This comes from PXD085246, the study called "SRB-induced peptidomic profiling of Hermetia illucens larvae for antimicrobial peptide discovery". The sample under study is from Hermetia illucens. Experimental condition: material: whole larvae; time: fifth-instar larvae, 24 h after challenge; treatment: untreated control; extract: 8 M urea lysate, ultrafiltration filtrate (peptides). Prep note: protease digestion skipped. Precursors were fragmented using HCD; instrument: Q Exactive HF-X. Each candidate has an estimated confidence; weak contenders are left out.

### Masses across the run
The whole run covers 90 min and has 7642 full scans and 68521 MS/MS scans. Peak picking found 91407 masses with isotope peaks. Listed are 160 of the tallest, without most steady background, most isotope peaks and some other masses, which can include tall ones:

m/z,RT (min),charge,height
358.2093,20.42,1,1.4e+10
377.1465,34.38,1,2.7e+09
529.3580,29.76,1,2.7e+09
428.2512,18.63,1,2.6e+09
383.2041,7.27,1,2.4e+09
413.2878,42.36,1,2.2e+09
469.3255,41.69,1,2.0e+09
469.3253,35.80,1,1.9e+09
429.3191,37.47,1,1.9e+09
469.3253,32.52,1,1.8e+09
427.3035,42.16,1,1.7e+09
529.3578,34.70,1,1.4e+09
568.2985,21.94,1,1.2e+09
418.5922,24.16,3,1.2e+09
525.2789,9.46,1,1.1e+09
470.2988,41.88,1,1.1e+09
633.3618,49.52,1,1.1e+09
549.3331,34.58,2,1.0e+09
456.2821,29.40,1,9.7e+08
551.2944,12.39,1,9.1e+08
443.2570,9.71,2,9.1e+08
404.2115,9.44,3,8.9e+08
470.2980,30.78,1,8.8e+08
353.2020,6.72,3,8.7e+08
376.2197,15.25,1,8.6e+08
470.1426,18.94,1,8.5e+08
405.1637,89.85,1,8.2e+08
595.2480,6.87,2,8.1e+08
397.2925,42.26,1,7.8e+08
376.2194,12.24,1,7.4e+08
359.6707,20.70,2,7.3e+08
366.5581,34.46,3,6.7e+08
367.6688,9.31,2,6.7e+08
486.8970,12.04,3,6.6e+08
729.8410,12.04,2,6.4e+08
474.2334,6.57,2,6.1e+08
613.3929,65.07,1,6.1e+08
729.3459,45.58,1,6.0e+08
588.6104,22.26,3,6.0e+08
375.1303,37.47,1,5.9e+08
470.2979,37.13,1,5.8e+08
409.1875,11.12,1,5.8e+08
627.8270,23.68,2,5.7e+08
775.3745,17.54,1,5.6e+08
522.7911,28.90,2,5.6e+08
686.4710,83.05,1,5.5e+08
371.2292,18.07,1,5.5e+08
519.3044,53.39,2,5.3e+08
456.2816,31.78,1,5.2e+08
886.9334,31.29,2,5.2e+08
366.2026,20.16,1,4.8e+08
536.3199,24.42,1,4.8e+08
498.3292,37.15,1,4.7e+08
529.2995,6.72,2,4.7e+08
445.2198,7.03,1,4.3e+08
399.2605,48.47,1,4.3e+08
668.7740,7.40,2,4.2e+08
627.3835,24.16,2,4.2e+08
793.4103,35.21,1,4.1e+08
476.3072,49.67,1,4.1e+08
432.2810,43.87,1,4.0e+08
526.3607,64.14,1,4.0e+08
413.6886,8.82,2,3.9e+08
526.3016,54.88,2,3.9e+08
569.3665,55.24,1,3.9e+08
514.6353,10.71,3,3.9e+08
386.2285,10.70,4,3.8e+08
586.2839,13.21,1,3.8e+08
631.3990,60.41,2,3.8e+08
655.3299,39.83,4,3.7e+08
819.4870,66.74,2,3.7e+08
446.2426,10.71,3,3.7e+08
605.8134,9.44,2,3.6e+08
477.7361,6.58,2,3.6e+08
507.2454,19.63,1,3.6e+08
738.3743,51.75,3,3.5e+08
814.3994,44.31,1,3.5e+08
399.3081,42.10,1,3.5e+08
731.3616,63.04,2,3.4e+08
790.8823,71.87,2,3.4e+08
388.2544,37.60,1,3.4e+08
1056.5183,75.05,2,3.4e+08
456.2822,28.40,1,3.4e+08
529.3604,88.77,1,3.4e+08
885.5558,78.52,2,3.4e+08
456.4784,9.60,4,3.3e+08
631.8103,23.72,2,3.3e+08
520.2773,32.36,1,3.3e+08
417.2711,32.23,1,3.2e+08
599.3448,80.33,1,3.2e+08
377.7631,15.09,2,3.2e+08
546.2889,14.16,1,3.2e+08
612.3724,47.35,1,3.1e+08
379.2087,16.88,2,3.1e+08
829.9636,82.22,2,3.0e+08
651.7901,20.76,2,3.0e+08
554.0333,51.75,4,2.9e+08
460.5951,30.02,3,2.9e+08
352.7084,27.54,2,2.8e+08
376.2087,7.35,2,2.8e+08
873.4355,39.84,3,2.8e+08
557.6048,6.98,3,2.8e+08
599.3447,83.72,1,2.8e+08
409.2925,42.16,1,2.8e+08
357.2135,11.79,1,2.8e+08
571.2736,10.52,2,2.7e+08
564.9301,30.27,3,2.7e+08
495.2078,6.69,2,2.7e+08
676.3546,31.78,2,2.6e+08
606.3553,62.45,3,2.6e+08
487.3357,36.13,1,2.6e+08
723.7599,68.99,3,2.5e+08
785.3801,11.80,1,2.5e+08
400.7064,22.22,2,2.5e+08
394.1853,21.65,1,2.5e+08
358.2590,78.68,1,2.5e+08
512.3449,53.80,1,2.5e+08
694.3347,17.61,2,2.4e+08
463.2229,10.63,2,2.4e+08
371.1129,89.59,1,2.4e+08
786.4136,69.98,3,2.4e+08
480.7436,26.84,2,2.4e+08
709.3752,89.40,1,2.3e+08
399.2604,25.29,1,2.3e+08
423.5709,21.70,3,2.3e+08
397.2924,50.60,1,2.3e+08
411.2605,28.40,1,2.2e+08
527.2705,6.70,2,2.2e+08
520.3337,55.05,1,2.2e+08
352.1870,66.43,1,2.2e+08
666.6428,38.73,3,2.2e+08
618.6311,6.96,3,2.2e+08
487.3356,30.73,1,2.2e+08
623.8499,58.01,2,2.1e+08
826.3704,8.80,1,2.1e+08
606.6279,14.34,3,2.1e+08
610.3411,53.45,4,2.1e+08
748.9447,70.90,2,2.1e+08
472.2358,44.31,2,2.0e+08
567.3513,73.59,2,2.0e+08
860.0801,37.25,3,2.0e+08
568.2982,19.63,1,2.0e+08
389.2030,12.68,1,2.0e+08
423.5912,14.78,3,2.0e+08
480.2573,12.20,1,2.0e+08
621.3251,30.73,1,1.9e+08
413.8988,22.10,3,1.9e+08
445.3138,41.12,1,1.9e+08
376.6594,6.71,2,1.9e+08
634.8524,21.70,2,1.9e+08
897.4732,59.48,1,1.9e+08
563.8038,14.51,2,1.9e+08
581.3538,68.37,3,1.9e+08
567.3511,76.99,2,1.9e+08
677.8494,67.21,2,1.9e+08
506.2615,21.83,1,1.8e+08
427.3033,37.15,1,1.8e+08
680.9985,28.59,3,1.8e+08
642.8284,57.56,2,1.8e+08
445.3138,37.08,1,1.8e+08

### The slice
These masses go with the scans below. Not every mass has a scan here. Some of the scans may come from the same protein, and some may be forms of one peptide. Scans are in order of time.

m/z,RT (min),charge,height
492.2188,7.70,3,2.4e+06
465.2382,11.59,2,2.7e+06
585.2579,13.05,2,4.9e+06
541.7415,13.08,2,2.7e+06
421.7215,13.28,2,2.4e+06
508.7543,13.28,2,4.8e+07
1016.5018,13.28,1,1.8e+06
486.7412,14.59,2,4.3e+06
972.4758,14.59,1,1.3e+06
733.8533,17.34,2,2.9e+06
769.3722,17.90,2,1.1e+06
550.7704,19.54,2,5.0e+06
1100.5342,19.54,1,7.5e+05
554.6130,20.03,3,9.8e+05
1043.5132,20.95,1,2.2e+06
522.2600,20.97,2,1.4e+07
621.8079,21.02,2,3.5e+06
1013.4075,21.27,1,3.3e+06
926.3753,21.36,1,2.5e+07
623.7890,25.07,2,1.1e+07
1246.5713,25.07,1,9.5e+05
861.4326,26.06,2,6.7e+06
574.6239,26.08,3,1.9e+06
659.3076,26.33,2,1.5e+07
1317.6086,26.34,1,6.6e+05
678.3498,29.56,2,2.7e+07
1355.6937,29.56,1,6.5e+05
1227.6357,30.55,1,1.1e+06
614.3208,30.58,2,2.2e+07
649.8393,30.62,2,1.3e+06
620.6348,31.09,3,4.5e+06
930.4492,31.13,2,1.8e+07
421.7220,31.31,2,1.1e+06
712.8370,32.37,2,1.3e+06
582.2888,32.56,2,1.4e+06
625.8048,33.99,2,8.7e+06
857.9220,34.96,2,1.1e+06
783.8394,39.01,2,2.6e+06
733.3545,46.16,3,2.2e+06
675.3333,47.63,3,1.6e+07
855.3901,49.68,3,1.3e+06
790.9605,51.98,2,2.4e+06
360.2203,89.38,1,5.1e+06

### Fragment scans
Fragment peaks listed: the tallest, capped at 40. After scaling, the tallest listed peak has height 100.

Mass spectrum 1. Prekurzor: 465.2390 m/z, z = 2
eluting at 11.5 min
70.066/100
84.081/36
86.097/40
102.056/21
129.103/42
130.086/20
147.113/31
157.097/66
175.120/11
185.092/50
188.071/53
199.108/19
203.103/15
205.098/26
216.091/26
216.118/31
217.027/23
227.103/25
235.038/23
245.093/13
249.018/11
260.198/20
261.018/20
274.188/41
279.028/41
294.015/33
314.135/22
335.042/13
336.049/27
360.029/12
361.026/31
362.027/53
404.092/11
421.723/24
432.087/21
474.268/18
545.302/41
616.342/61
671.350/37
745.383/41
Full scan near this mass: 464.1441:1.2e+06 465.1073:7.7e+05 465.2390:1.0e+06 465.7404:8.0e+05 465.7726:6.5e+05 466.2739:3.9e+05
Peptide call: SPEAAAEVR
Assignment confidence: 99%
From: Pupal cuticle protein Edg-78E (HERILL_LOCUS13156, A0A7R8V1D0)
Peak identities: 175.120 (y1), 274.188 (y2), 474.268 (y4), 545.302 (y5), 616.342 (y6), 745.383 (y7), 421.723 (y8 2+), 185.092 (b2), 314.135 (b3), 157.097 (a2), 70.066 (imm P), 102.056 (imm E)

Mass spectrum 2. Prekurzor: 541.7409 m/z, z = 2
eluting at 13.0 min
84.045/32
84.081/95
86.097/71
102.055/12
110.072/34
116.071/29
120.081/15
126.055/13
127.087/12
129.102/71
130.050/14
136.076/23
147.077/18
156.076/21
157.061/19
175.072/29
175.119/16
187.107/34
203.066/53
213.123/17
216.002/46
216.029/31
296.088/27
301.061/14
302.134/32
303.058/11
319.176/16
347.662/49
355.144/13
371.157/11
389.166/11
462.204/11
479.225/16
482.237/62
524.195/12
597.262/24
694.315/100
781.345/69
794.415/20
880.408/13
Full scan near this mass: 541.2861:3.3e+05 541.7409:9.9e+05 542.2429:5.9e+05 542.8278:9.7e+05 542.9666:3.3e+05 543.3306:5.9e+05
Peptide call: SDVSPDGSYR
Assignment confidence: 99%
From: Pupal cuticle protein Edg-78E (HERILL_LOCUS13156, A0A7R8V1D0)
Peak identities: 175.119 (y1), 482.237 (y4), 597.262 (y5), 694.315 (y6), 347.662 (y6 2+), 781.345 (y7), 880.408 (y8), 203.066 (b2), 302.134 (b3), 389.166 (b4), 371.157 (b4-H2O), 175.072 (a2), 187.107 (int VS), 136.076 (imm Y)

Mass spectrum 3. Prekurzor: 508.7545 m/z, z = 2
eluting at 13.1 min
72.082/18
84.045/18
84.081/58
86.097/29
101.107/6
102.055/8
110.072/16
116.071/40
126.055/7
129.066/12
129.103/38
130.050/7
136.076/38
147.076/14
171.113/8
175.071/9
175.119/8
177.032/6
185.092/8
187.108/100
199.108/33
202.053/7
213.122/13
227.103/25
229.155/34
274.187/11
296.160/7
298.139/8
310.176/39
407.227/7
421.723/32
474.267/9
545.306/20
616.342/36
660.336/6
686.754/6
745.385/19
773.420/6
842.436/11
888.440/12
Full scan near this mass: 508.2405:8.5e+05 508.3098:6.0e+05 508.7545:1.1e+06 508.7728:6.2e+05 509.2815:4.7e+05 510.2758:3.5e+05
Compared with scan 1, the neutral mass is about 87.03 Da heavier. Shared peaks include scan 1's y1, y2, y4, y5, y6, y7 and y8 2+.
Peptide call: SSPEAAAEVR
Assignment confidence: 99%
From: Pupal cuticle protein Edg-78E (HERILL_LOCUS13156, A0A7R8V1D0)
Peak identities: 175.119 (y1), 274.187 (y2), 474.267 (y4), 545.306 (y5), 616.342 (y6), 745.385 (y7), 842.436 (y8), 421.723 (y8 2+), 175.071 (b2), 147.076 (a2), 298.139 (int PEA), 72.082 (imm V), 84.045 (imm E-H2O), 102.055 (imm E)

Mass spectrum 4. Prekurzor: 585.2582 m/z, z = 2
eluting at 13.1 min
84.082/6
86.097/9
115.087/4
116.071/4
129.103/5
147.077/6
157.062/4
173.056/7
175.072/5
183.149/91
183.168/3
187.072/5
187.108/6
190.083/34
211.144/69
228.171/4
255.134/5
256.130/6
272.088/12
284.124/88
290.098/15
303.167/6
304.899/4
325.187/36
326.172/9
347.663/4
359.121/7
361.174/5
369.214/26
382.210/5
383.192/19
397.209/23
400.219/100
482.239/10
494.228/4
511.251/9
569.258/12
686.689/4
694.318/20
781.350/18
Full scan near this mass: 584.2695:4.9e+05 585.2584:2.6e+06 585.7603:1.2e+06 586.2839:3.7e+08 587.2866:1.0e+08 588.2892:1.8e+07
Against scan 2, the neutral mass is about 87.03 Da heavier. The peaks in common include scan 2's y4, y6, y6 2+ and y7. Moved by the same mass: scan 2's b2 to 290.098 (b3 here).
Peptide call: SSDVSPDGSYR
Assignment confidence: 90%
From: Pupal cuticle protein Edg-78E (HERILL_LOCUS13156, A0A7R8V1D0)
Peak identities: 482.239 (y4), 694.318 (y6), 347.663 (y6 2+), 781.350 (y7), 175.072 (b2), 290.098 (b3), 157.062 (b2-H2O), 272.088 (b3-H2O), 147.077 (a2)

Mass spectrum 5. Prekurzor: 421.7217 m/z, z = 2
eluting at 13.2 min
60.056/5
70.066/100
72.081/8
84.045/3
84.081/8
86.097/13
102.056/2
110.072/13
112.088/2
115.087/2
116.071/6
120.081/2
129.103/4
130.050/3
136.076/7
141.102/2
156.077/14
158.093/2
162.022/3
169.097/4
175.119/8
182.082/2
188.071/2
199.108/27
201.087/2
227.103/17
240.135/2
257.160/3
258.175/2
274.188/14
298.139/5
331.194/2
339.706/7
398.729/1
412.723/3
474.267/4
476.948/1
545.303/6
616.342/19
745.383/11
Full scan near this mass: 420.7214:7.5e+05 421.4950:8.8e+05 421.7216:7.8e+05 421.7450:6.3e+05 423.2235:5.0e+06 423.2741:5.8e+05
Relative to scan 1, the neutral mass is about 87.03 Da lighter. The peaks in common include that scan's y1, y2, y4, y5, y6 and y7. Moved by the same mass: scan 1's b3 to 227.103 (b2 here).
Peptide call: PEAAAEVR
Assignment confidence: 99%
From: Pupal cuticle protein Edg-78E (HERILL_LOCUS13156, A0A7R8V1D0)
Peak identities: 175.119 (y1), 274.188 (y2), 474.267 (y4), 545.303 (y5), 616.342 (y6), 745.383 (y7), 227.103 (b2), 298.139 (b3), 158.093 (y1-NH3), 257.160 (y2-NH3), 199.108 (a2), 201.087 (int EA), 70.066 (imm P), 72.081 (imm V), 84.045 (imm E-H2O), 102.056 (imm E), 112.088 (imm R-NH3)

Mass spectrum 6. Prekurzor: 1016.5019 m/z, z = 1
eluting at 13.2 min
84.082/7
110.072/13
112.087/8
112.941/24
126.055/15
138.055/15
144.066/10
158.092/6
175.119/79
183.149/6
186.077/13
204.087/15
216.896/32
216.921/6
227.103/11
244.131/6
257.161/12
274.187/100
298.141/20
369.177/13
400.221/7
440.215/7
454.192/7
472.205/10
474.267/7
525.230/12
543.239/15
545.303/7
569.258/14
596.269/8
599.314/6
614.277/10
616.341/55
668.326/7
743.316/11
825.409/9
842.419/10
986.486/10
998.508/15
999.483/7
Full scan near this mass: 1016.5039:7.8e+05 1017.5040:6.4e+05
Same neutral mass as scan 3, at another charge and at about the same time. Recurring here: that scan's y1, y2, y4, y5 and y6.
Peptide call: SSPEAAAEVR
Assignment confidence: 99%
From: Pupal cuticle protein Edg-78E (HERILL_LOCUS13156, A0A7R8V1D0)
Peak identities: 175.119 (y1), 274.187 (y2), 474.267 (y4), 545.303 (y5), 616.341 (y6), 472.205 (b5), 543.239 (b6), 614.277 (b7), 743.316 (b8), 599.314 (y6-NH3), 825.409 (y8-NH3), 454.192 (b5-H2O), 525.230 (b6-H2O), 596.269 (b7-H2O), 244.131 (a3), 227.103 (int PE), 298.141 (int PEA), 369.177 (int PEAA), 440.215 (int PEAAA), 569.258 (int PEAAAE), 112.087 (imm R-NH3)

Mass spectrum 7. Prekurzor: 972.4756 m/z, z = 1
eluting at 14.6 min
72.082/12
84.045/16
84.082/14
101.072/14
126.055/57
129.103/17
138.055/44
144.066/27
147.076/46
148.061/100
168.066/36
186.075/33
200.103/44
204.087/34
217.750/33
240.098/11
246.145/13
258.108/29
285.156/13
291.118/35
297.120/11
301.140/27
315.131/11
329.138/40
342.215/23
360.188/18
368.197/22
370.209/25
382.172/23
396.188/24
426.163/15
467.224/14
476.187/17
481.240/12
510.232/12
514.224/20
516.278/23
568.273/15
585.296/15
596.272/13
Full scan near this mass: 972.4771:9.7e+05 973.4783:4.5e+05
Peptide call: AQEQGVGGVQ
Assignment confidence: 99%
From: Pupal cuticle protein Edg-78E (HERILL_LOCUS13156, A0A7R8V1D0)
Peak identities: 147.076 (y1), 246.145 (y2), 360.188 (y4), 516.278 (y6), 200.103 (b2), 514.224 (b5), 285.156 (y3-H2O), 596.272 (b6-NH3), 72.082 (imm V), 84.045 (imm E-H2O), 101.072 (imm Q)

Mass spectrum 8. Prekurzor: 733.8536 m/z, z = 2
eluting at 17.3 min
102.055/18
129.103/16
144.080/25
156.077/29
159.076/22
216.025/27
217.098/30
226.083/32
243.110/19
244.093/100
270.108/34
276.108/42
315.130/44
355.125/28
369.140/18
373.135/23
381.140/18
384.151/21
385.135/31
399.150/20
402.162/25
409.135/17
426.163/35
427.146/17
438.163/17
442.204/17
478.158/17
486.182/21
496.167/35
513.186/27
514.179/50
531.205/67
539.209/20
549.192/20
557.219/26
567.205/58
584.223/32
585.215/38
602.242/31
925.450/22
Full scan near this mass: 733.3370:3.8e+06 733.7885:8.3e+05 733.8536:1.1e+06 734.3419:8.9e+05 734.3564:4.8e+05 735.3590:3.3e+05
Peptide call: QEQGVGGVQAAGAASH
Assignment confidence: 80%
Other possibilities: something else (20%)
From: Pupal cuticle protein Edg-78E (HERILL_LOCUS13156, A0A7R8V1D0), if the peptide is right
Peak identities: 156.077 (y1), 243.110 (y2), 442.204 (y5), 925.450 (y11), 369.140 (b3-NH3), 426.163 (b4-NH3), 102.055 (imm E)

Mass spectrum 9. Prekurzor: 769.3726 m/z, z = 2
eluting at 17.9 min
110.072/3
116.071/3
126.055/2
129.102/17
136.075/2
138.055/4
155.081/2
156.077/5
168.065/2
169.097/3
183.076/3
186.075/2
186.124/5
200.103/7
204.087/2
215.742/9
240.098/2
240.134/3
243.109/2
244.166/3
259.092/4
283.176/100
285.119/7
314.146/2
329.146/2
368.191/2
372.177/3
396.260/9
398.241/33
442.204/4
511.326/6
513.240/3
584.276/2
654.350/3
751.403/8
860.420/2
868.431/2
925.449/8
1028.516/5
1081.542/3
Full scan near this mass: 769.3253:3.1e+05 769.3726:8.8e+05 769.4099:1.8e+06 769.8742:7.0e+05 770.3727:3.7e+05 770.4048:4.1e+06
Relative to scan 7, the neutral mass is about 565.26 Da heavier. Shared peaks include scan 7's b2. Moved by the same mass: scan 7's y4 to 925.449 (y11 here), y6 to 1081.542 (y13 here).
Peptide call: AQEQGVGGVQAAGAASH
Assignment confidence: 99%
From: Pupal cuticle protein Edg-78E (HERILL_LOCUS13156, A0A7R8V1D0)
Peak identities: 156.077 (y1), 243.109 (y2), 314.146 (y3), 442.204 (y5), 513.240 (y6), 584.276 (y7), 868.431 (y10), 925.449 (y11), 1081.542 (y13), 200.103 (b2), 329.146 (b3), 183.076 (b2-NH3), 110.072 (imm H)

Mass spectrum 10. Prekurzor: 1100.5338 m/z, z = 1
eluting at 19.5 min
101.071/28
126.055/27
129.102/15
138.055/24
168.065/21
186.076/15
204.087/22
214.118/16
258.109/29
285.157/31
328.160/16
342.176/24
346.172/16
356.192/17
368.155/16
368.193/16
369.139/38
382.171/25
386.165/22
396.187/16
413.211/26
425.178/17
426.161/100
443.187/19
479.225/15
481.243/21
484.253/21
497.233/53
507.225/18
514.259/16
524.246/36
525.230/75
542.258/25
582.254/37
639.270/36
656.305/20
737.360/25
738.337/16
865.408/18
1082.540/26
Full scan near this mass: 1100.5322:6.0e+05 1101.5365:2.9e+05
Peptide call: QEQGVGGVQAAG
Assignment confidence: 99%
From: Pupal cuticle protein Edg-78E (HERILL_LOCUS13156, A0A7R8V1D0)
Peak identities: 346.172 (y4), 258.109 (b2), 386.165 (b3), 443.187 (b4), 542.258 (b5), 656.305 (b7), 328.160 (y4-H2O), 582.254 (b6-NH3), 639.270 (b7-NH3), 737.360 (b8-H2O), 738.337 (b8-NH3), 865.408 (b9-H2O), 101.071 (a1), 514.259 (a5), 1082.540 (parent-H2O), 214.118 (int GVG), 285.157 (int QGV), 342.176 (int QGVG), 356.192 (int GVQA)

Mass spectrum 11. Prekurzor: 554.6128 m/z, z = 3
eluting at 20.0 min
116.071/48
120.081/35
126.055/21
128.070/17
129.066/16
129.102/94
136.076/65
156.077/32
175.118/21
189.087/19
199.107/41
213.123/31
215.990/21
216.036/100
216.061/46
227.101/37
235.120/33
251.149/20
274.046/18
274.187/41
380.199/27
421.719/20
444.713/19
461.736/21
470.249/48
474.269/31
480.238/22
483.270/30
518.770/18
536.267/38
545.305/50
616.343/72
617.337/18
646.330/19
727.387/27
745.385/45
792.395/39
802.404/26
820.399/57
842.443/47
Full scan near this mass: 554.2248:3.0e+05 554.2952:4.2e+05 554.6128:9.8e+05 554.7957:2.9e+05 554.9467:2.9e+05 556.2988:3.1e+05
Compared with scan 6, the neutral mass is about 645.32 Da heavier. The peaks in common include that scan's y1, y2, y4, y5 and y6.
Peptide call: RPTQYSSPEAAAEVR
Assignment confidence: 99%
From: Pupal cuticle protein Edg-78E (HERILL_LOCUS13156, A0A7R8V1D0)
Peak identities: 175.118 (y1), 274.187 (y2), 474.269 (y4), 545.305 (y5), 616.343 (y6), 745.385 (y7), 842.443 (y8), 421.719 (y8 2+), 483.270 (b4), 646.330 (b5), 820.399 (b7), 727.387 (y7-H2O), 136.076 (imm Y)

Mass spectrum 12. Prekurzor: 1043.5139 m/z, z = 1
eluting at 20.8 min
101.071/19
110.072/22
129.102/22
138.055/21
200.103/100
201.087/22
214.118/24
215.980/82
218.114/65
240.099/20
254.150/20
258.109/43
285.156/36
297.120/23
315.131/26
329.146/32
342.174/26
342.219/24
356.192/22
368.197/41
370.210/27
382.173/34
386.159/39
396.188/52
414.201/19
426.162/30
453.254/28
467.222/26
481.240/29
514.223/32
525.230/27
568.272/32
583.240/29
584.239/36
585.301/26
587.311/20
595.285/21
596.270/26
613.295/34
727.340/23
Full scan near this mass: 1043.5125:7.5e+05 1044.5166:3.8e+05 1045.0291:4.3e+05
Against scan 7, the neutral mass is about 71.04 Da heavier. Recurring here: that scan's b2 and b5. Shifted by that mass: that scan's y1 to 218.114 (y2 here), y6 to 587.311 (y7 here).
Peptide call: AQEQGVGGVQA
Assignment confidence: 99%
From: Pupal cuticle protein Edg-78E (HERILL_LOCUS13156, A0A7R8V1D0)
Peak identities: 218.114 (y2), 587.311 (y7), 200.103 (b2), 329.146 (b3), 514.223 (b5), 613.295 (b6), 727.340 (b8), 356.192 (y4-H2O), 414.201 (y5-NH3), 595.285 (b6-H2O), 596.270 (b6-NH3), 585.301 (a6), 214.118 (int GVG), 285.156 (int QGV), 297.120 (int EQG-H2O), 315.131 (int EQG), 101.071 (imm Q)

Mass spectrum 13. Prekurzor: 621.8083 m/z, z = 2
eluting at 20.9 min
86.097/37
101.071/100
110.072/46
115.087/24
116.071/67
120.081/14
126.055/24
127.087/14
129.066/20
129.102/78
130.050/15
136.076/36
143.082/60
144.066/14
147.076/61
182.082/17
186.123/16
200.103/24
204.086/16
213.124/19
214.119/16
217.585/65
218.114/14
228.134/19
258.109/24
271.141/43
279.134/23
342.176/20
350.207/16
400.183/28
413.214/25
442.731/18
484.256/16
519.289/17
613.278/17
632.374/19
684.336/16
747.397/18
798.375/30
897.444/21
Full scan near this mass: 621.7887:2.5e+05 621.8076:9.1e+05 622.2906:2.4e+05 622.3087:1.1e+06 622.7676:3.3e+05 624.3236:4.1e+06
Relative to scan 10, this peptide measures about 142.08 Da heavier. Shifted by that mass: that scan's b2 to 400.183 (b4 here), b5 to 684.336 (b7 here), b7 to 798.375 (b9 here).
Peptide call: AAQEQGVGGVQAAG
Assignment confidence: 99%
From: Pupal cuticle protein Edg-78E (HERILL_LOCUS13156, A0A7R8V1D0)
Peak identities: 147.076 (y2), 218.114 (y3), 143.082 (b2), 271.141 (b3), 400.183 (b4), 684.336 (b7), 798.375 (b9), 897.444 (b10), 129.066 (y2-H2O), 200.103 (y3-H2O), 115.087 (a2), 214.119 (int GVG), 342.176 (int QGVG), 101.071 (imm Q)

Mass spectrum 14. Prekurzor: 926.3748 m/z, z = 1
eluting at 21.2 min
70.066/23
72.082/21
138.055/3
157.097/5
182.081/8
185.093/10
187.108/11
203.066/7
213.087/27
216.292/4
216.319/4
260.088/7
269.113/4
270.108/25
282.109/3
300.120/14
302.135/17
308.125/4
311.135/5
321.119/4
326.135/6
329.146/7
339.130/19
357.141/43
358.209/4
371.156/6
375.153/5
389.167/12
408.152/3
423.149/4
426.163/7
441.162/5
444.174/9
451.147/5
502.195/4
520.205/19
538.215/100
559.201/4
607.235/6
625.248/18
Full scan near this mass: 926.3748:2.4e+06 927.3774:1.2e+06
Relative to scan 2, the neutral mass is about 156.10 Da lighter. The peaks in common include that scan's b2, b3 and b4. Moved by the same mass: scan 2's y4 to 326.135 (y3 here), y5 to 441.162 (y4 here), y6 to 538.215 (y5 here), y7 to 625.248 (y6 here).
Peptide call: SDVSPDGSY
Assignment confidence: 99%
From: Pupal cuticle protein Edg-78E (HERILL_LOCUS13156, A0A7R8V1D0)
Peak identities: 182.081 (y1), 269.113 (y2), 326.135 (y3), 441.162 (y4), 538.215 (y5), 625.248 (y6), 203.066 (b2), 302.135 (b3), 389.167 (b4), 308.125 (y3-H2O), 423.149 (y4-H2O), 520.205 (y5-H2O), 607.235 (y6-H2O), 371.156 (b4-H2O), 157.097 (int SP-CO), 185.093 (int SP), 187.108 (int VS), 213.087 (int PD), 260.088 (int DGS), 270.108 (int PDG), 282.109 (int SPD-H2O), 300.120 (int SPD), 357.141 (int SPDG), 70.066 (imm P), 72.082 (imm V)

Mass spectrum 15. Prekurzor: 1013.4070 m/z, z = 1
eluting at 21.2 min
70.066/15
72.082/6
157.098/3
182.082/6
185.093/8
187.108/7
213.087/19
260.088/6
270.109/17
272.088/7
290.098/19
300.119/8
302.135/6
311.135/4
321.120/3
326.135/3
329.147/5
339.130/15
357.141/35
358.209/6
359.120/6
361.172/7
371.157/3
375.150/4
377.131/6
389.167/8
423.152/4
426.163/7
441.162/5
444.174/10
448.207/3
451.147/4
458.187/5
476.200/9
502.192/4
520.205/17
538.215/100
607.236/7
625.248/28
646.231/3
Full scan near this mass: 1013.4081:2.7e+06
Against scan 14, this peptide measures about 87.03 Da heavier. Shared peaks include scan 14's y1, y3, y4, y5 and y6. Moved by the same mass: scan 14's b2 to 290.098 (b3 here), b3 to 389.167 (b4 here), b4 to 476.200 (b5 here).
Peptide call: SSDVSPDGSY
Assignment confidence: 99%
From: Pupal cuticle protein Edg-78E (HERILL_LOCUS13156, A0A7R8V1D0)
Peak identities: 182.082 (y1), 326.135 (y3), 441.162 (y4), 538.215 (y5), 625.248 (y6), 290.098 (b3), 389.167 (b4), 476.200 (b5), 423.152 (y4-H2O), 520.205 (y5-H2O), 607.236 (y6-H2O), 458.187 (b5-H2O), 361.172 (a4), 448.207 (a5), 157.098 (int SP-CO), 185.093 (int SP), 187.108 (int VS), 213.087 (int PD), 260.088 (int DGS), 270.109 (int PDG), 300.119 (int SPD), 302.135 (int SDV), 357.141 (int SPDG), 70.066 (imm P), 72.082 (imm V)

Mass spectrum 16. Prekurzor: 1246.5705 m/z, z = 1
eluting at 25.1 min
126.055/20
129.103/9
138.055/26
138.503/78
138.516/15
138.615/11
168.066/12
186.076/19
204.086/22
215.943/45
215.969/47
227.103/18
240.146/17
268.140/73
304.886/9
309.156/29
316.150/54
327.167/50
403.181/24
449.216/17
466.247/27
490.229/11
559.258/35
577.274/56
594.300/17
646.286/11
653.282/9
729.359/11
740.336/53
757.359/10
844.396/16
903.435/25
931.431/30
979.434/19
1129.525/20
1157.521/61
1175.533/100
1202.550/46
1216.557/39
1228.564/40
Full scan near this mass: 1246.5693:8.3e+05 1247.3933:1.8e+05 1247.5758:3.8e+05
Peptide call: (pyro)-QRPTQYSSPEA
Assignment confidence: 99%
From: Pupal cuticle protein Edg-78E (HERILL_LOCUS13156, A0A7R8V1D0)
Peak identities: 316.150 (y3), 403.181 (y4), 653.282 (y6), 979.434 (y9), 268.140 (b2), 466.247 (b4), 594.300 (b5), 757.359 (b6), 844.396 (b7), 931.431 (b8), 1157.521 (b10), 577.274 (b5-NH3), 740.336 (b6-NH3), 240.146 (a2), 903.435 (a8), 1129.525 (a10), 1228.564 (parent-H2O), 227.103 (int PE), 309.156 (int PTQ-H2O), 327.167 (int PTQ), 490.229 (int PTQY)

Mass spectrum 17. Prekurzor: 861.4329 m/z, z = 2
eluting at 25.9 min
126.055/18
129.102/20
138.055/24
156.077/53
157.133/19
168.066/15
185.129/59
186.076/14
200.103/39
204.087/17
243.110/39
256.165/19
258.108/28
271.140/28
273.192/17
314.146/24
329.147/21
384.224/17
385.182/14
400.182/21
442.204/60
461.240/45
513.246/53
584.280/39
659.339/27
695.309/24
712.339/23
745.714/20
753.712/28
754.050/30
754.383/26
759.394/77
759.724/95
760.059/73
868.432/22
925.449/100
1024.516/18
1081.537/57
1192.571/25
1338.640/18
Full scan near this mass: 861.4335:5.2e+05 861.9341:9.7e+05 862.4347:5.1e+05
Relative to scan 9, the neutral mass is about 184.12 Da heavier. Recurring here: that scan's y2, y3, y5, y6, y7, y10, y11 and y13. Shifted by that mass: that scan's b2 to 384.224 (b4 here).
Peptide call: IAAQEQGVGGVQAAGAASH
Assignment confidence: 99%
From: Pupal cuticle protein Edg-78E (HERILL_LOCUS13156, A0A7R8V1D0)
Peak identities: 156.077 (y1), 243.110 (y2), 314.146 (y3), 385.182 (y4), 442.204 (y5), 513.246 (y6), 584.280 (y7), 712.339 (y8), 868.432 (y10), 925.449 (y11), 1024.516 (y12), 1081.537 (y13), 1338.640 (y15), 185.129 (b2), 256.165 (b3), 384.224 (b4), 695.309 (y8-NH3), 1192.571 (y14-NH3), 157.133 (a2), 200.103 (int AQ), 258.108 (int QE), 271.140 (int AAQ), 329.147 (int AQE), 400.182 (int AAQE)

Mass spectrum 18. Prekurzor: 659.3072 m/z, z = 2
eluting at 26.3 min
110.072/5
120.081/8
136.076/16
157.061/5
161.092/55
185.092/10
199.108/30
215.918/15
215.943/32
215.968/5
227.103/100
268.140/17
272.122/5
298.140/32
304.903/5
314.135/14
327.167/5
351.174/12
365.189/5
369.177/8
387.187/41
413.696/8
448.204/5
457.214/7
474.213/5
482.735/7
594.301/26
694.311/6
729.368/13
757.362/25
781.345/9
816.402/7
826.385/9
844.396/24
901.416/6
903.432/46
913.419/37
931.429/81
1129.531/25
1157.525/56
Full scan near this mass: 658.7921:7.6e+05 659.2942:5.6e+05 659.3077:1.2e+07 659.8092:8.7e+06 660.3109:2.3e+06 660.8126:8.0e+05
Relative to scan 16, this peptide measures about 71.04 Da heavier. The peaks in common include scan 16's b2, b5, b6, b7, b8 and b10. Moved by the same mass: that scan's y3 to 387.187 (y4 here).
Peptide call: (pyro)-QRPTQYSSPEAA
Assignment confidence: 99%
From: Pupal cuticle protein Edg-78E (HERILL_LOCUS13156, A0A7R8V1D0)
Peak identities: 161.092 (y2), 387.187 (y4), 268.140 (b2), 365.189 (b3), 594.301 (b5), 757.362 (b6), 844.396 (b7), 931.429 (b8), 1157.525 (b10), 272.122 (y3-H2O), 369.177 (y4-H2O), 826.385 (b7-H2O), 413.696 (b7-H2O 2+), 913.419 (b8-H2O), 457.214 (b8-H2O 2+), 729.368 (a6), 816.402 (a7), 903.432 (a8), 1129.531 (a10), 185.092 (int SP), 199.108 (int PT), 227.103 (int PE), 298.140 (int PEA), 314.135 (int SPE), 327.167 (int PTQ), 136.076 (imm Y)

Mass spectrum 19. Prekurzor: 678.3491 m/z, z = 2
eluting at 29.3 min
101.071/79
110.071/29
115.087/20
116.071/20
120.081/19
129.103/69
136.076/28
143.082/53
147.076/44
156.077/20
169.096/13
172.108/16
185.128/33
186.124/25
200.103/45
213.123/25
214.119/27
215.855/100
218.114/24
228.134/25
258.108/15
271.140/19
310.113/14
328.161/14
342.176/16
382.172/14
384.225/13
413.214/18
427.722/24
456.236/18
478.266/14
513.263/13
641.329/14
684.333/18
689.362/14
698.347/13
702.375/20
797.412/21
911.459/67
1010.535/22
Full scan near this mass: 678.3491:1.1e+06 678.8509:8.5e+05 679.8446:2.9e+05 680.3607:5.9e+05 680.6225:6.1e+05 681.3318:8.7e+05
Against scan 13, this peptide measures about 113.08 Da heavier. Recurring here: that scan's y2 and y3. Moved by the same mass: scan 13's b3 to 384.225 (b4 here), b4 to 513.263 (b5 here), b7 to 797.412 (b8 here), b9 to 911.459 (b10 here), b10 to 1010.535 (b11 here).
Peptide call: IAAQEQGVGGVQAAG
Assignment confidence: 99%
From: Pupal cuticle protein Edg-78E (HERILL_LOCUS13156, A0A7R8V1D0)
Peak identities: 147.076 (y2), 218.114 (y3), 185.128 (b2), 384.225 (b4), 513.263 (b5), 641.329 (b6), 698.347 (b7), 797.412 (b8), 911.459 (b10), 1010.535 (b11), 200.103 (y3-H2O), 328.161 (y4-H2O), 214.119 (int GVG), 271.140 (int AAQ), 342.176 (int QGVG), 101.071 (imm Q)

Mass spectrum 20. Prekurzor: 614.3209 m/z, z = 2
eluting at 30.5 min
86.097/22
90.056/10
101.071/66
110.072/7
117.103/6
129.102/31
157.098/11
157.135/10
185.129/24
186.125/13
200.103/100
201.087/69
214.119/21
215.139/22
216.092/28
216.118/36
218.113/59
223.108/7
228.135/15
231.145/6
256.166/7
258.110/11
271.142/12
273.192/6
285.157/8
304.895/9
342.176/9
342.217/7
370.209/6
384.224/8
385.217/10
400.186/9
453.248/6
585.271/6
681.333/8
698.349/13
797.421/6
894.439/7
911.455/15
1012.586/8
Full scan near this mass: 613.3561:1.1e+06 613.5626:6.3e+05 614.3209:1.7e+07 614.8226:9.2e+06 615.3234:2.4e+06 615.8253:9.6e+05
Compared with scan 19, the neutral mass is about 128.06 Da lighter. Shared peaks include scan 19's b2, b4, b7, b8 and b10. Shifted by that mass: that scan's y3 to 90.056 (y1 here).
Peptide call: IAAQEQGVGGVQA
Assignment confidence: 99%
From: Pupal cuticle protein Edg-78E (HERILL_LOCUS13156, A0A7R8V1D0)
Peak identities: 90.056 (y1), 218.113 (y2), 185.129 (b2), 256.166 (b3), 384.224 (b4), 698.349 (b7), 797.421 (b8), 911.455 (b10), 200.103 (y2-H2O), 201.087 (y2-NH3), 894.439 (b10-NH3), 157.135 (a2), 214.119 (int GVG), 271.142 (int AAQ), 285.157 (int QGV), 342.176 (int QGVG), 400.186 (int AAQE), 86.097 (imm L/I), 101.071 (imm Q)

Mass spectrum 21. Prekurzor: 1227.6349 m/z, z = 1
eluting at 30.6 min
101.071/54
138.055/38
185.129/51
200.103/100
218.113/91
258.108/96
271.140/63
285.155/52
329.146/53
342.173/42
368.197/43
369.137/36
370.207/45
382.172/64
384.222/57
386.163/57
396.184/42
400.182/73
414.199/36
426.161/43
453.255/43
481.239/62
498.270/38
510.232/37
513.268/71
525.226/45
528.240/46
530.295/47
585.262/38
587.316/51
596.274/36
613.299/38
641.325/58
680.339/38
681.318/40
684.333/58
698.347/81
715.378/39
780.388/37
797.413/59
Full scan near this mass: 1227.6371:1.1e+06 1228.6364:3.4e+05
Same neutral mass as scan 20, in a different charge state and at about the same time. The peaks in common include scan 20's b2, b4, b7, b8 and y2.
Peptide call: IAAQEQGVGGVQA
Assignment confidence: 99%
From: Pupal cuticle protein Edg-78E (HERILL_LOCUS13156, A0A7R8V1D0)
Peak identities: 218.113 (y2), 530.295 (y6), 587.316 (y7), 715.378 (y8), 185.129 (b2), 384.222 (b4), 513.268 (b5), 641.325 (b6), 698.347 (b7), 797.413 (b8), 200.103 (y2-H2O), 680.339 (b7-H2O), 681.318 (b7-NH3), 780.388 (b8-NH3), 271.140 (int AAQ), 285.155 (int QGV), 329.146 (int AQE), 400.182 (int AAQE), 414.199 (int EQGV), 101.071 (imm Q)

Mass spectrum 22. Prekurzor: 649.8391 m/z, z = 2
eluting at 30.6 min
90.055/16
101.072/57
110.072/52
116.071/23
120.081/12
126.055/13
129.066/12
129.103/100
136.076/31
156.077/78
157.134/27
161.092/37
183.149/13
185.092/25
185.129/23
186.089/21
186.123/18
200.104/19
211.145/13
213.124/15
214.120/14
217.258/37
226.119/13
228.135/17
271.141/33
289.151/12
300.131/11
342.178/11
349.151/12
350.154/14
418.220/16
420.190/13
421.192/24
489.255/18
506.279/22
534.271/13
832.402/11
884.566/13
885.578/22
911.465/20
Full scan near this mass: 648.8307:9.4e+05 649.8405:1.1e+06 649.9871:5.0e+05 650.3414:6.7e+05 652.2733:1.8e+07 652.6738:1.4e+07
Compared with scan 19, the neutral mass is about 57.02 Da lighter. Recurring here: scan 19's b2 and b10. Shifted by that mass: that scan's y2 to 90.055 (y1 here), y3 to 161.092 (y2 here).
Peptide call: IAAQEQGVGGVQAA
Assignment confidence: 90%
From: Pupal cuticle protein Edg-78E (HERILL_LOCUS13156, A0A7R8V1D0)
Peak identities: 90.055 (y1), 161.092 (y2), 289.151 (y3), 185.129 (b2), 911.465 (b10), 271.141 (y3-H2O), 157.134 (a2), 101.072 (imm Q)

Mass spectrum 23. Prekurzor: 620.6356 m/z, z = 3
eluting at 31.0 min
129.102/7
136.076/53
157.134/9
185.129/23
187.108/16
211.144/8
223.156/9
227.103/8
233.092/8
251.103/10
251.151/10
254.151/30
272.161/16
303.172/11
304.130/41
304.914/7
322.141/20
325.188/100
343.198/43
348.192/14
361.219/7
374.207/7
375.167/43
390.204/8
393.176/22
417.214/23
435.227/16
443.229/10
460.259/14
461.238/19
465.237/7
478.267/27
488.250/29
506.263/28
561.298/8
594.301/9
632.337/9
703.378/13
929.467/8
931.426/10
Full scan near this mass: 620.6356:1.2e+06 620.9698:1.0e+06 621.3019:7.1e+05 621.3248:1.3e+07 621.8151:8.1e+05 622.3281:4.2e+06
Compared with scan 18, this peptide measures about 542.29 Da heavier. Shared peaks include that scan's b5 and b8. Shifted by that mass: scan 18's y2 to 703.378 (y7 here), y4 to 929.467 (y9 here).
Peptide call: (pyro)-QRPTQYSSPEAAAEVRS
Assignment confidence: 90%
From: Pupal cuticle protein Edg-78E (HERILL_LOCUS13156, A0A7R8V1D0)
Peak identities: 361.219 (y3), 561.298 (y5), 632.337 (y6), 703.378 (y7), 929.467 (y9), 465.237 (y9 2+), 594.301 (b5), 931.426 (b8), 136.076 (imm Y)

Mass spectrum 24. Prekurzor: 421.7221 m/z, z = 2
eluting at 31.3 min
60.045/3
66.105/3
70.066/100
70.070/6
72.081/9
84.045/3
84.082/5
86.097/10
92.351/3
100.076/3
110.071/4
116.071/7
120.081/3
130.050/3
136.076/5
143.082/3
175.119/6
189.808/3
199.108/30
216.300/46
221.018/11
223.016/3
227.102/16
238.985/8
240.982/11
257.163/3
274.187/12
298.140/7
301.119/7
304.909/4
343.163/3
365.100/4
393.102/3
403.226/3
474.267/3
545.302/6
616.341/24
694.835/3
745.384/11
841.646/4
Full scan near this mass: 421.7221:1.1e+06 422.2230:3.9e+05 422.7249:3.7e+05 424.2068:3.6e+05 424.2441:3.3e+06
Same precursor as scan 5, but 18 min later. The peaks in common include scan 5's b2, b3, y1, y2, y4, y5, y6 and y7.
Peptide call: PEAAAEVR
Assignment confidence: 99%
From: Pupal cuticle protein Edg-78E (HERILL_LOCUS13156, A0A7R8V1D0)
Peak identities: 175.119 (y1), 274.187 (y2), 403.226 (y3), 474.267 (y4), 545.302 (y5), 616.341 (y6), 745.384 (y7), 227.102 (b2), 298.140 (b3), 257.163 (y2-NH3), 199.108 (a2), 143.082 (int AA), 343.163 (int EAAA), 70.066 (imm P), 72.081 (imm V), 84.045 (imm E-H2O)

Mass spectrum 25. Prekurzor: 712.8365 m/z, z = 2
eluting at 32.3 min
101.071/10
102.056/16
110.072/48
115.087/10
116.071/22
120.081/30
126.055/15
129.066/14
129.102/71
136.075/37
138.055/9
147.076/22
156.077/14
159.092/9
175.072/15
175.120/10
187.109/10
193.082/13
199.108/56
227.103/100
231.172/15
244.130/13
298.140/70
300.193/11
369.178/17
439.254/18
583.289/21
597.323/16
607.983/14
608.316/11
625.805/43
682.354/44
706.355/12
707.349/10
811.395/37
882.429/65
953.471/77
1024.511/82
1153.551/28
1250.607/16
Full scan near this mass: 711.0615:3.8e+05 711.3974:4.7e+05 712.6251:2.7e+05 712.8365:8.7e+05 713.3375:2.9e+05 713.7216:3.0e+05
Relative to scan 6, the neutral mass is about 408.16 Da heavier. Moved by the same mass: scan 6's y1 to 583.289 (y5 here), y2 to 682.354 (y6 here), y4 to 882.429 (y8 here), y5 to 953.471 (y9 here), y6 to 1024.511 (y10 here).
Peptide call: SSPEAAAEVRSFSS
Assignment confidence: 99%
From: Pupal cuticle protein Edg-78E (HERILL_LOCUS13156, A0A7R8V1D0)
Peak identities: 193.082 (y2), 583.289 (y5), 682.354 (y6), 811.395 (y7), 882.429 (y8), 953.471 (y9), 1024.511 (y10), 1153.551 (y11), 1250.607 (y12), 625.805 (y12 2+), 175.072 (b2), 147.076 (a2), 244.130 (a3), 199.108 (int PE-CO), 227.103 (int PE), 298.140 (int PEA), 369.178 (int PEAA), 102.056 (imm E), 120.081 (imm F)

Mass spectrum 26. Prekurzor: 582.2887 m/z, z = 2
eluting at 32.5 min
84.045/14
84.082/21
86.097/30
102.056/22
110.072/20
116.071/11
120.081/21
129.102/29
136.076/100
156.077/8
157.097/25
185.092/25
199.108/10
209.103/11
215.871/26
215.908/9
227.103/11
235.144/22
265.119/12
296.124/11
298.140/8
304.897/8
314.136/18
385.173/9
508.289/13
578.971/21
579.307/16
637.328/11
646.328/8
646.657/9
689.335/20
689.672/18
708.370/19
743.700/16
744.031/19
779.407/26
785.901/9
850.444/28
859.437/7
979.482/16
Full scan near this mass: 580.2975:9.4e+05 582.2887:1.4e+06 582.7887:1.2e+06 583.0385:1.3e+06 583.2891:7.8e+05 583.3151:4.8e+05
Relative to scan 1, this peptide measures about 234.10 Da heavier. The peaks in common include scan 1's b2 and b3. Moved by the same mass: that scan's y2 to 508.289 (y4 here), y4 to 708.370 (y6 here), y5 to 779.407 (y7 here), y6 to 850.444 (y8 here), y7 to 979.482 (y9 here).
Peptide call: SPEAAAEVRSF
Assignment confidence: 99%
From: Pupal cuticle protein Edg-78E (HERILL_LOCUS13156, A0A7R8V1D0)
Peak identities: 508.289 (y4), 637.328 (y5), 708.370 (y6), 779.407 (y7), 850.444 (y8), 979.482 (y9), 185.092 (b2), 314.136 (b3), 385.173 (b4), 296.124 (b3-H2O), 157.097 (a2), 298.140 (int PEA), 84.045 (imm E-H2O), 102.056 (imm E), 120.081 (imm F)

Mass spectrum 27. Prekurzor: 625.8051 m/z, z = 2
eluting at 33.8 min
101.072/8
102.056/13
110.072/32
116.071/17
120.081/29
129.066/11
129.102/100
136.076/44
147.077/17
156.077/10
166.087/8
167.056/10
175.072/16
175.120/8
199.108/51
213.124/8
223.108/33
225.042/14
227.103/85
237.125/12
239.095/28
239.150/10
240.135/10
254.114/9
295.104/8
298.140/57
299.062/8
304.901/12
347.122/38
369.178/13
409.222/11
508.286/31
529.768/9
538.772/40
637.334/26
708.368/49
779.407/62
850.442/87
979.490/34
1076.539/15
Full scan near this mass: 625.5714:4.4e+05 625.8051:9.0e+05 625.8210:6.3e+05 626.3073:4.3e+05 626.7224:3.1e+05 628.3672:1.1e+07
Compared with scan 26, the neutral mass is about 87.03 Da heavier. Shared peaks include that scan's y4, y5, y6, y7, y8 and y9.
Peptide call: SSPEAAAEVRSF
Assignment confidence: 99%
From: Pupal cuticle protein Edg-78E (HERILL_LOCUS13156, A0A7R8V1D0)
Peak identities: 166.087 (y1), 409.222 (y3), 508.286 (y4), 637.334 (y5), 708.368 (y6), 779.407 (y7), 850.442 (y8), 979.490 (y9), 1076.539 (y10), 538.772 (y10 2+), 175.072 (b2), 529.768 (y10-H2O 2+), 254.114 (b3-H2O), 147.077 (a2), 199.108 (int PE-CO), 227.103 (int PE), 298.140 (int PEA), 369.178 (int PEAA), 102.056 (imm E), 120.081 (imm F)

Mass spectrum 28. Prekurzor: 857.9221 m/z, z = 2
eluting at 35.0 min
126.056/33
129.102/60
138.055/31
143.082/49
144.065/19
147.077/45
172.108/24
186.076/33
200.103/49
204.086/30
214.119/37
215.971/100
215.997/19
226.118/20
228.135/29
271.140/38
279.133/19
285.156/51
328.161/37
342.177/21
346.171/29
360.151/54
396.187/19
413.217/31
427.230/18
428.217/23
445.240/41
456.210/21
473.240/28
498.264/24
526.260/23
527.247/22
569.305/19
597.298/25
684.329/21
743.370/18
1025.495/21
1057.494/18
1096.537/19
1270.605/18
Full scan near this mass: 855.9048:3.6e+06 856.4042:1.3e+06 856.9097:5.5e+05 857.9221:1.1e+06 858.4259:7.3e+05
Compared with scan 19, this peptide measures about 359.15 Da heavier. The peaks in common include scan 19's y2. Shifted by that mass: that scan's b4 to 743.370 (b8 here), b7 to 1057.494 (b11 here), b10 to 1270.605 (b14 here).
Peptide call: TSNGIAAQEQGVGGVQAAG
Assignment confidence: 90%
From: Pupal cuticle protein Edg-78E (HERILL_LOCUS13156, A0A7R8V1D0)
Peak identities: 147.077 (y2), 346.171 (y4), 445.240 (y5), 360.151 (b4), 473.240 (b5), 743.370 (b8), 1057.494 (b11), 1270.605 (b14), 200.103 (y3-H2O), 328.161 (y4-H2O), 428.217 (y5-NH3), 456.210 (b5-NH3), 526.260 (b6-H2O), 527.247 (b6-NH3), 597.298 (b7-H2O), 214.119 (int GVG), 271.140 (int AAQ), 285.156 (int NGI), 342.177 (int QGVG)

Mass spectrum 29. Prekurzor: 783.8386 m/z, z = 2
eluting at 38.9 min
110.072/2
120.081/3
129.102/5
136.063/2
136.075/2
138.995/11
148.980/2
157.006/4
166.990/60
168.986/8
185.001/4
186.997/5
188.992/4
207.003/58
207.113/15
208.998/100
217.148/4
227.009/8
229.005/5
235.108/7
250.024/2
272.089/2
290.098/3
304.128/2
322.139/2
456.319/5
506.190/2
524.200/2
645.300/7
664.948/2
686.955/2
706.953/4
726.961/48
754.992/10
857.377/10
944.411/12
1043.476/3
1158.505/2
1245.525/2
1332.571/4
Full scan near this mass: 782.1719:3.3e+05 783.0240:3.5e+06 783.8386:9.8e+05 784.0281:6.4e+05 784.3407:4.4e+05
Peptide call: SFSSDVSPDGSYRY
Assignment confidence: 99%
From: Pupal cuticle protein Edg-78E (HERILL_LOCUS13156, A0A7R8V1D0)
Peak identities: 645.300 (y5), 857.377 (y7), 944.411 (y8), 1043.476 (y9), 1158.505 (y10), 1245.525 (y11), 1332.571 (y12), 235.108 (b2), 322.139 (b3), 524.200 (b5), 304.128 (b3-H2O), 506.190 (b5-H2O), 207.113 (a2), 120.081 (imm F), 136.075 (imm Y)

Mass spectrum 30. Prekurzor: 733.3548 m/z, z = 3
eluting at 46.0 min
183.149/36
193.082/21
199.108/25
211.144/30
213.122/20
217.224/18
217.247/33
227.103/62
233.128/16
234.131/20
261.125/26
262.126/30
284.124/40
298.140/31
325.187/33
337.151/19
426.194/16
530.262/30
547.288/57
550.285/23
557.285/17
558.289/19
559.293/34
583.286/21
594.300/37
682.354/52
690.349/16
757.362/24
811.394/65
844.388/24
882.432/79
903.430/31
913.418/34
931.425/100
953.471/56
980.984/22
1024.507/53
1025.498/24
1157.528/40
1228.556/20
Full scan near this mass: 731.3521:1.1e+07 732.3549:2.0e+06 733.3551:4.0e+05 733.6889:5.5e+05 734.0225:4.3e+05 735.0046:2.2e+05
Compared with scan 25, the neutral mass is about 773.38 Da heavier. Recurring here: scan 25's y2, y5, y6, y7, y8, y9 and y10.
Peptide call: QRPTQYSSPEAAAEVRSFSS
Assignment confidence: 90%
From: Pupal cuticle protein Edg-78E (HERILL_LOCUS13156, A0A7R8V1D0)
Peak identities: 193.082 (y2), 583.286 (y5), 682.354 (y6), 811.394 (y7), 882.432 (y8), 953.471 (y9), 1024.507 (y10), 233.128 (b4-H2O 2+), 594.300 (b5-NH3), 757.362 (b6-NH3), 844.388 (b7-NH3), 931.425 (b8-NH3), 1157.528 (b10-NH3), 1228.556 (b11-NH3), 199.108 (int PT), 227.103 (int PE), 298.140 (int PEA)

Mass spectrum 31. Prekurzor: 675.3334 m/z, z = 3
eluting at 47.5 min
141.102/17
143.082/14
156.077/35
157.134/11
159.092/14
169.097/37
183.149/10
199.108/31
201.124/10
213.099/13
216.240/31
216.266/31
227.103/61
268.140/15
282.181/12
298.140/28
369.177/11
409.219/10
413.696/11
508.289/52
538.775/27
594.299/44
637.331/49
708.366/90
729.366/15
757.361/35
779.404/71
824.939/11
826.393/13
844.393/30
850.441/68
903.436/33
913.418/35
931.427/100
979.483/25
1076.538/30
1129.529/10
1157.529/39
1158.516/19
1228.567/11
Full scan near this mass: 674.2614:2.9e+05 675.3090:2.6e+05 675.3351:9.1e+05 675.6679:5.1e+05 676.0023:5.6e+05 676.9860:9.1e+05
Relative to scan 30, the neutral mass is about 174.06 Da lighter. Moved by the same mass: that scan's y5 to 409.219 (y3 here), y6 to 508.289 (y4 here), y7 to 637.331 (y5 here), y8 to 708.366 (y6 here), y9 to 779.404 (y7 here).
Peptide call: QRPTQYSSPEAAAEVRSF
Assignment confidence: 90%
From: Pupal cuticle protein Edg-78E (HERILL_LOCUS13156, A0A7R8V1D0)
Peak identities: 409.219 (y3), 508.289 (y4), 637.331 (y5), 708.366 (y6), 779.404 (y7), 850.441 (y8), 979.483 (y9), 1076.538 (y10), 538.775 (y10 2+), 268.140 (b2-NH3), 594.299 (b5-NH3), 757.361 (b6-NH3), 844.393 (b7-NH3), 931.427 (b8-NH3), 1157.529 (b10-NH3), 1228.567 (b11-NH3), 143.082 (int AA), 199.108 (int PT), 227.103 (int PE), 298.140 (int PEA), 369.177 (int PEAA)

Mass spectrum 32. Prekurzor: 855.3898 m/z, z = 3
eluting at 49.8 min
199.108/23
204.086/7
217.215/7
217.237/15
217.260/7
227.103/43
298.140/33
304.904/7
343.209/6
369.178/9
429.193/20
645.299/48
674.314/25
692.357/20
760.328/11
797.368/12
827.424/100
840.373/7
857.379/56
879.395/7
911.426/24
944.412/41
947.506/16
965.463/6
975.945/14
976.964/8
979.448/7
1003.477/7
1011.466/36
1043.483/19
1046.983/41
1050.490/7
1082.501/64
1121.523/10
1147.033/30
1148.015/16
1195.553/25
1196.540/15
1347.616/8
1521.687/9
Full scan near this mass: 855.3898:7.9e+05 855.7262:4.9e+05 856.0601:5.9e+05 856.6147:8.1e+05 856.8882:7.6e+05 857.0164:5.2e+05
Compared with scan 29, the neutral mass is about 997.48 Da heavier. Recurring here: scan 29's y5, y7, y8 and y9. Shifted by that mass: scan 29's b5 to 1521.687 (b15 here).
Peptide call: SSPEAAAEVRSFSSDVSPDGSYRY
Assignment confidence: 99%
From: Pupal cuticle protein Edg-78E (HERILL_LOCUS13156, A0A7R8V1D0)
Peak identities: 645.299 (y5), 760.328 (y6), 857.379 (y7), 429.193 (y7 2+), 944.412 (y8), 1043.483 (y9), 911.426 (y16 2+), 975.945 (y17 2+), 1011.466 (y18 2+), 1046.983 (y19 2+), 1082.501 (y20 2+), 1147.033 (y21 2+), 1195.553 (y22 2+), 797.368 (y22 3+), 1521.687 (b15), 199.108 (int PE-CO), 227.103 (int PE), 298.140 (int PEA), 343.209 (int VRS), 369.178 (int PEAA)

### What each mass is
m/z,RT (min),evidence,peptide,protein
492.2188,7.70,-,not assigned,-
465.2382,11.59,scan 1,SPEAAAEVR,Pupal cuticle protein Edg-78E (A0A7R8V1D0)
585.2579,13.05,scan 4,SSDVSPDGSYR,Pupal cuticle protein Edg-78E (A0A7R8V1D0)
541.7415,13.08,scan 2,SDVSPDGSYR,Pupal cuticle protein Edg-78E (A0A7R8V1D0)
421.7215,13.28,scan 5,PEAAAEVR,Pupal cuticle protein Edg-78E (A0A7R8V1D0)
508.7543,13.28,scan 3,SSPEAAAEVR,Pupal cuticle protein Edg-78E (A0A7R8V1D0)
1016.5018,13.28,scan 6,SSPEAAAEVR,Pupal cuticle protein Edg-78E (A0A7R8V1D0)
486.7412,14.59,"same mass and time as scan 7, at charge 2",AQEQGVGGVQ,Pupal cuticle protein Edg-78E (A0A7R8V1D0)
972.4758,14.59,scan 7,AQEQGVGGVQ,Pupal cuticle protein Edg-78E (A0A7R8V1D0)
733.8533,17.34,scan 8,QEQGVGGVQAAGAASH (uncertain),"Pupal cuticle protein Edg-78E (A0A7R8V1D0), if the peptide is right"
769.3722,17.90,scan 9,AQEQGVGGVQAAGAASH,Pupal cuticle protein Edg-78E (A0A7R8V1D0)
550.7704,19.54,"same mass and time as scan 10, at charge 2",QEQGVGGVQAAG,Pupal cuticle protein Edg-78E (A0A7R8V1D0)
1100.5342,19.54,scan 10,QEQGVGGVQAAG,Pupal cuticle protein Edg-78E (A0A7R8V1D0)
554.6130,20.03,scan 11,RPTQYSSPEAAAEVR,Pupal cuticle protein Edg-78E (A0A7R8V1D0)
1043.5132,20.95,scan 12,AQEQGVGGVQA,Pupal cuticle protein Edg-78E (A0A7R8V1D0)
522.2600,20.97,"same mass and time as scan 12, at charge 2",AQEQGVGGVQA,Pupal cuticle protein Edg-78E (A0A7R8V1D0)
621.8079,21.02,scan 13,AAQEQGVGGVQAAG,Pupal cuticle protein Edg-78E (A0A7R8V1D0)
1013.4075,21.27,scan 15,SSDVSPDGSY,Pupal cuticle protein Edg-78E (A0A7R8V1D0)
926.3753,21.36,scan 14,SDVSPDGSY,Pupal cuticle protein Edg-78E (A0A7R8V1D0)
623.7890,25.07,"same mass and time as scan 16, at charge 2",(pyro)-QRPTQYSSPEA,Pupal cuticle protein Edg-78E (A0A7R8V1D0)
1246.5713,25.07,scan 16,(pyro)-QRPTQYSSPEA,Pupal cuticle protein Edg-78E (A0A7R8V1D0)
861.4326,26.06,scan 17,IAAQEQGVGGVQAAGAASH,Pupal cuticle protein Edg-78E (A0A7R8V1D0)
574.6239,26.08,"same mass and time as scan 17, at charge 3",IAAQEQGVGGVQAAGAASH,Pupal cuticle protein Edg-78E (A0A7R8V1D0)
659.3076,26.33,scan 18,(pyro)-QRPTQYSSPEAA,Pupal cuticle protein Edg-78E (A0A7R8V1D0)
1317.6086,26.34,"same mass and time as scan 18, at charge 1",(pyro)-QRPTQYSSPEAA,Pupal cuticle protein Edg-78E (A0A7R8V1D0)
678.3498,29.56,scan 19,IAAQEQGVGGVQAAG,Pupal cuticle protein Edg-78E (A0A7R8V1D0)
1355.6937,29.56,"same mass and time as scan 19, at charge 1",IAAQEQGVGGVQAAG,Pupal cuticle protein Edg-78E (A0A7R8V1D0)
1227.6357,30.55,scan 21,IAAQEQGVGGVQA,Pupal cuticle protein Edg-78E (A0A7R8V1D0)
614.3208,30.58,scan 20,IAAQEQGVGGVQA,Pupal cuticle protein Edg-78E (A0A7R8V1D0)
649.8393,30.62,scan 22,IAAQEQGVGGVQAA,Pupal cuticle protein Edg-78E (A0A7R8V1D0)
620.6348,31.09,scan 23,(pyro)-QRPTQYSSPEAAAEVRS,Pupal cuticle protein Edg-78E (A0A7R8V1D0)
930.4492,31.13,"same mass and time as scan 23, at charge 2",(pyro)-QRPTQYSSPEAAAEVRS,Pupal cuticle protein Edg-78E (A0A7R8V1D0)
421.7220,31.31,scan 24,PEAAAEVR,Pupal cuticle protein Edg-78E (A0A7R8V1D0)
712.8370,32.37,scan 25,SSPEAAAEVRSFSS,Pupal cuticle protein Edg-78E (A0A7R8V1D0)
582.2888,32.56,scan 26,SPEAAAEVRSF,Pupal cuticle protein Edg-78E (A0A7R8V1D0)
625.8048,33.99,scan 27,SSPEAAAEVRSF,Pupal cuticle protein Edg-78E (A0A7R8V1D0)
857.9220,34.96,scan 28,TSNGIAAQEQGVGGVQAAG,Pupal cuticle protein Edg-78E (A0A7R8V1D0)
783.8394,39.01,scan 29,SFSSDVSPDGSYRY,Pupal cuticle protein Edg-78E (A0A7R8V1D0)
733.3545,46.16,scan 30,QRPTQYSSPEAAAEVRSFSS,Pupal cuticle protein Edg-78E (A0A7R8V1D0)
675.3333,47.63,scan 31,QRPTQYSSPEAAAEVRSF,Pupal cuticle protein Edg-78E (A0A7R8V1D0)
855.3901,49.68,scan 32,SSPEAAAEVRSFSSDVSPDGSYRY,Pupal cuticle protein Edg-78E (A0A7R8V1D0)
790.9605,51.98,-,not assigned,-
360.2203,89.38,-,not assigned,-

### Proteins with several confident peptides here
- Scans 1, 2, 3, 4, 5, 6, 7, 9, 10, 11, 12, 13, 14, 15, 16, 17, 18, 19, 20, 21, 22, 23, 24, 25, 26, 27, 28, 29, 30, 31 and 32: 28 peptides of Pupal cuticle protein Edg-78E (HERILL_LOCUS13156, A0A7R8V1D0). These scans cover residues 17-46 and 50-72 of its 131 residues. Scan 8 may belong here too.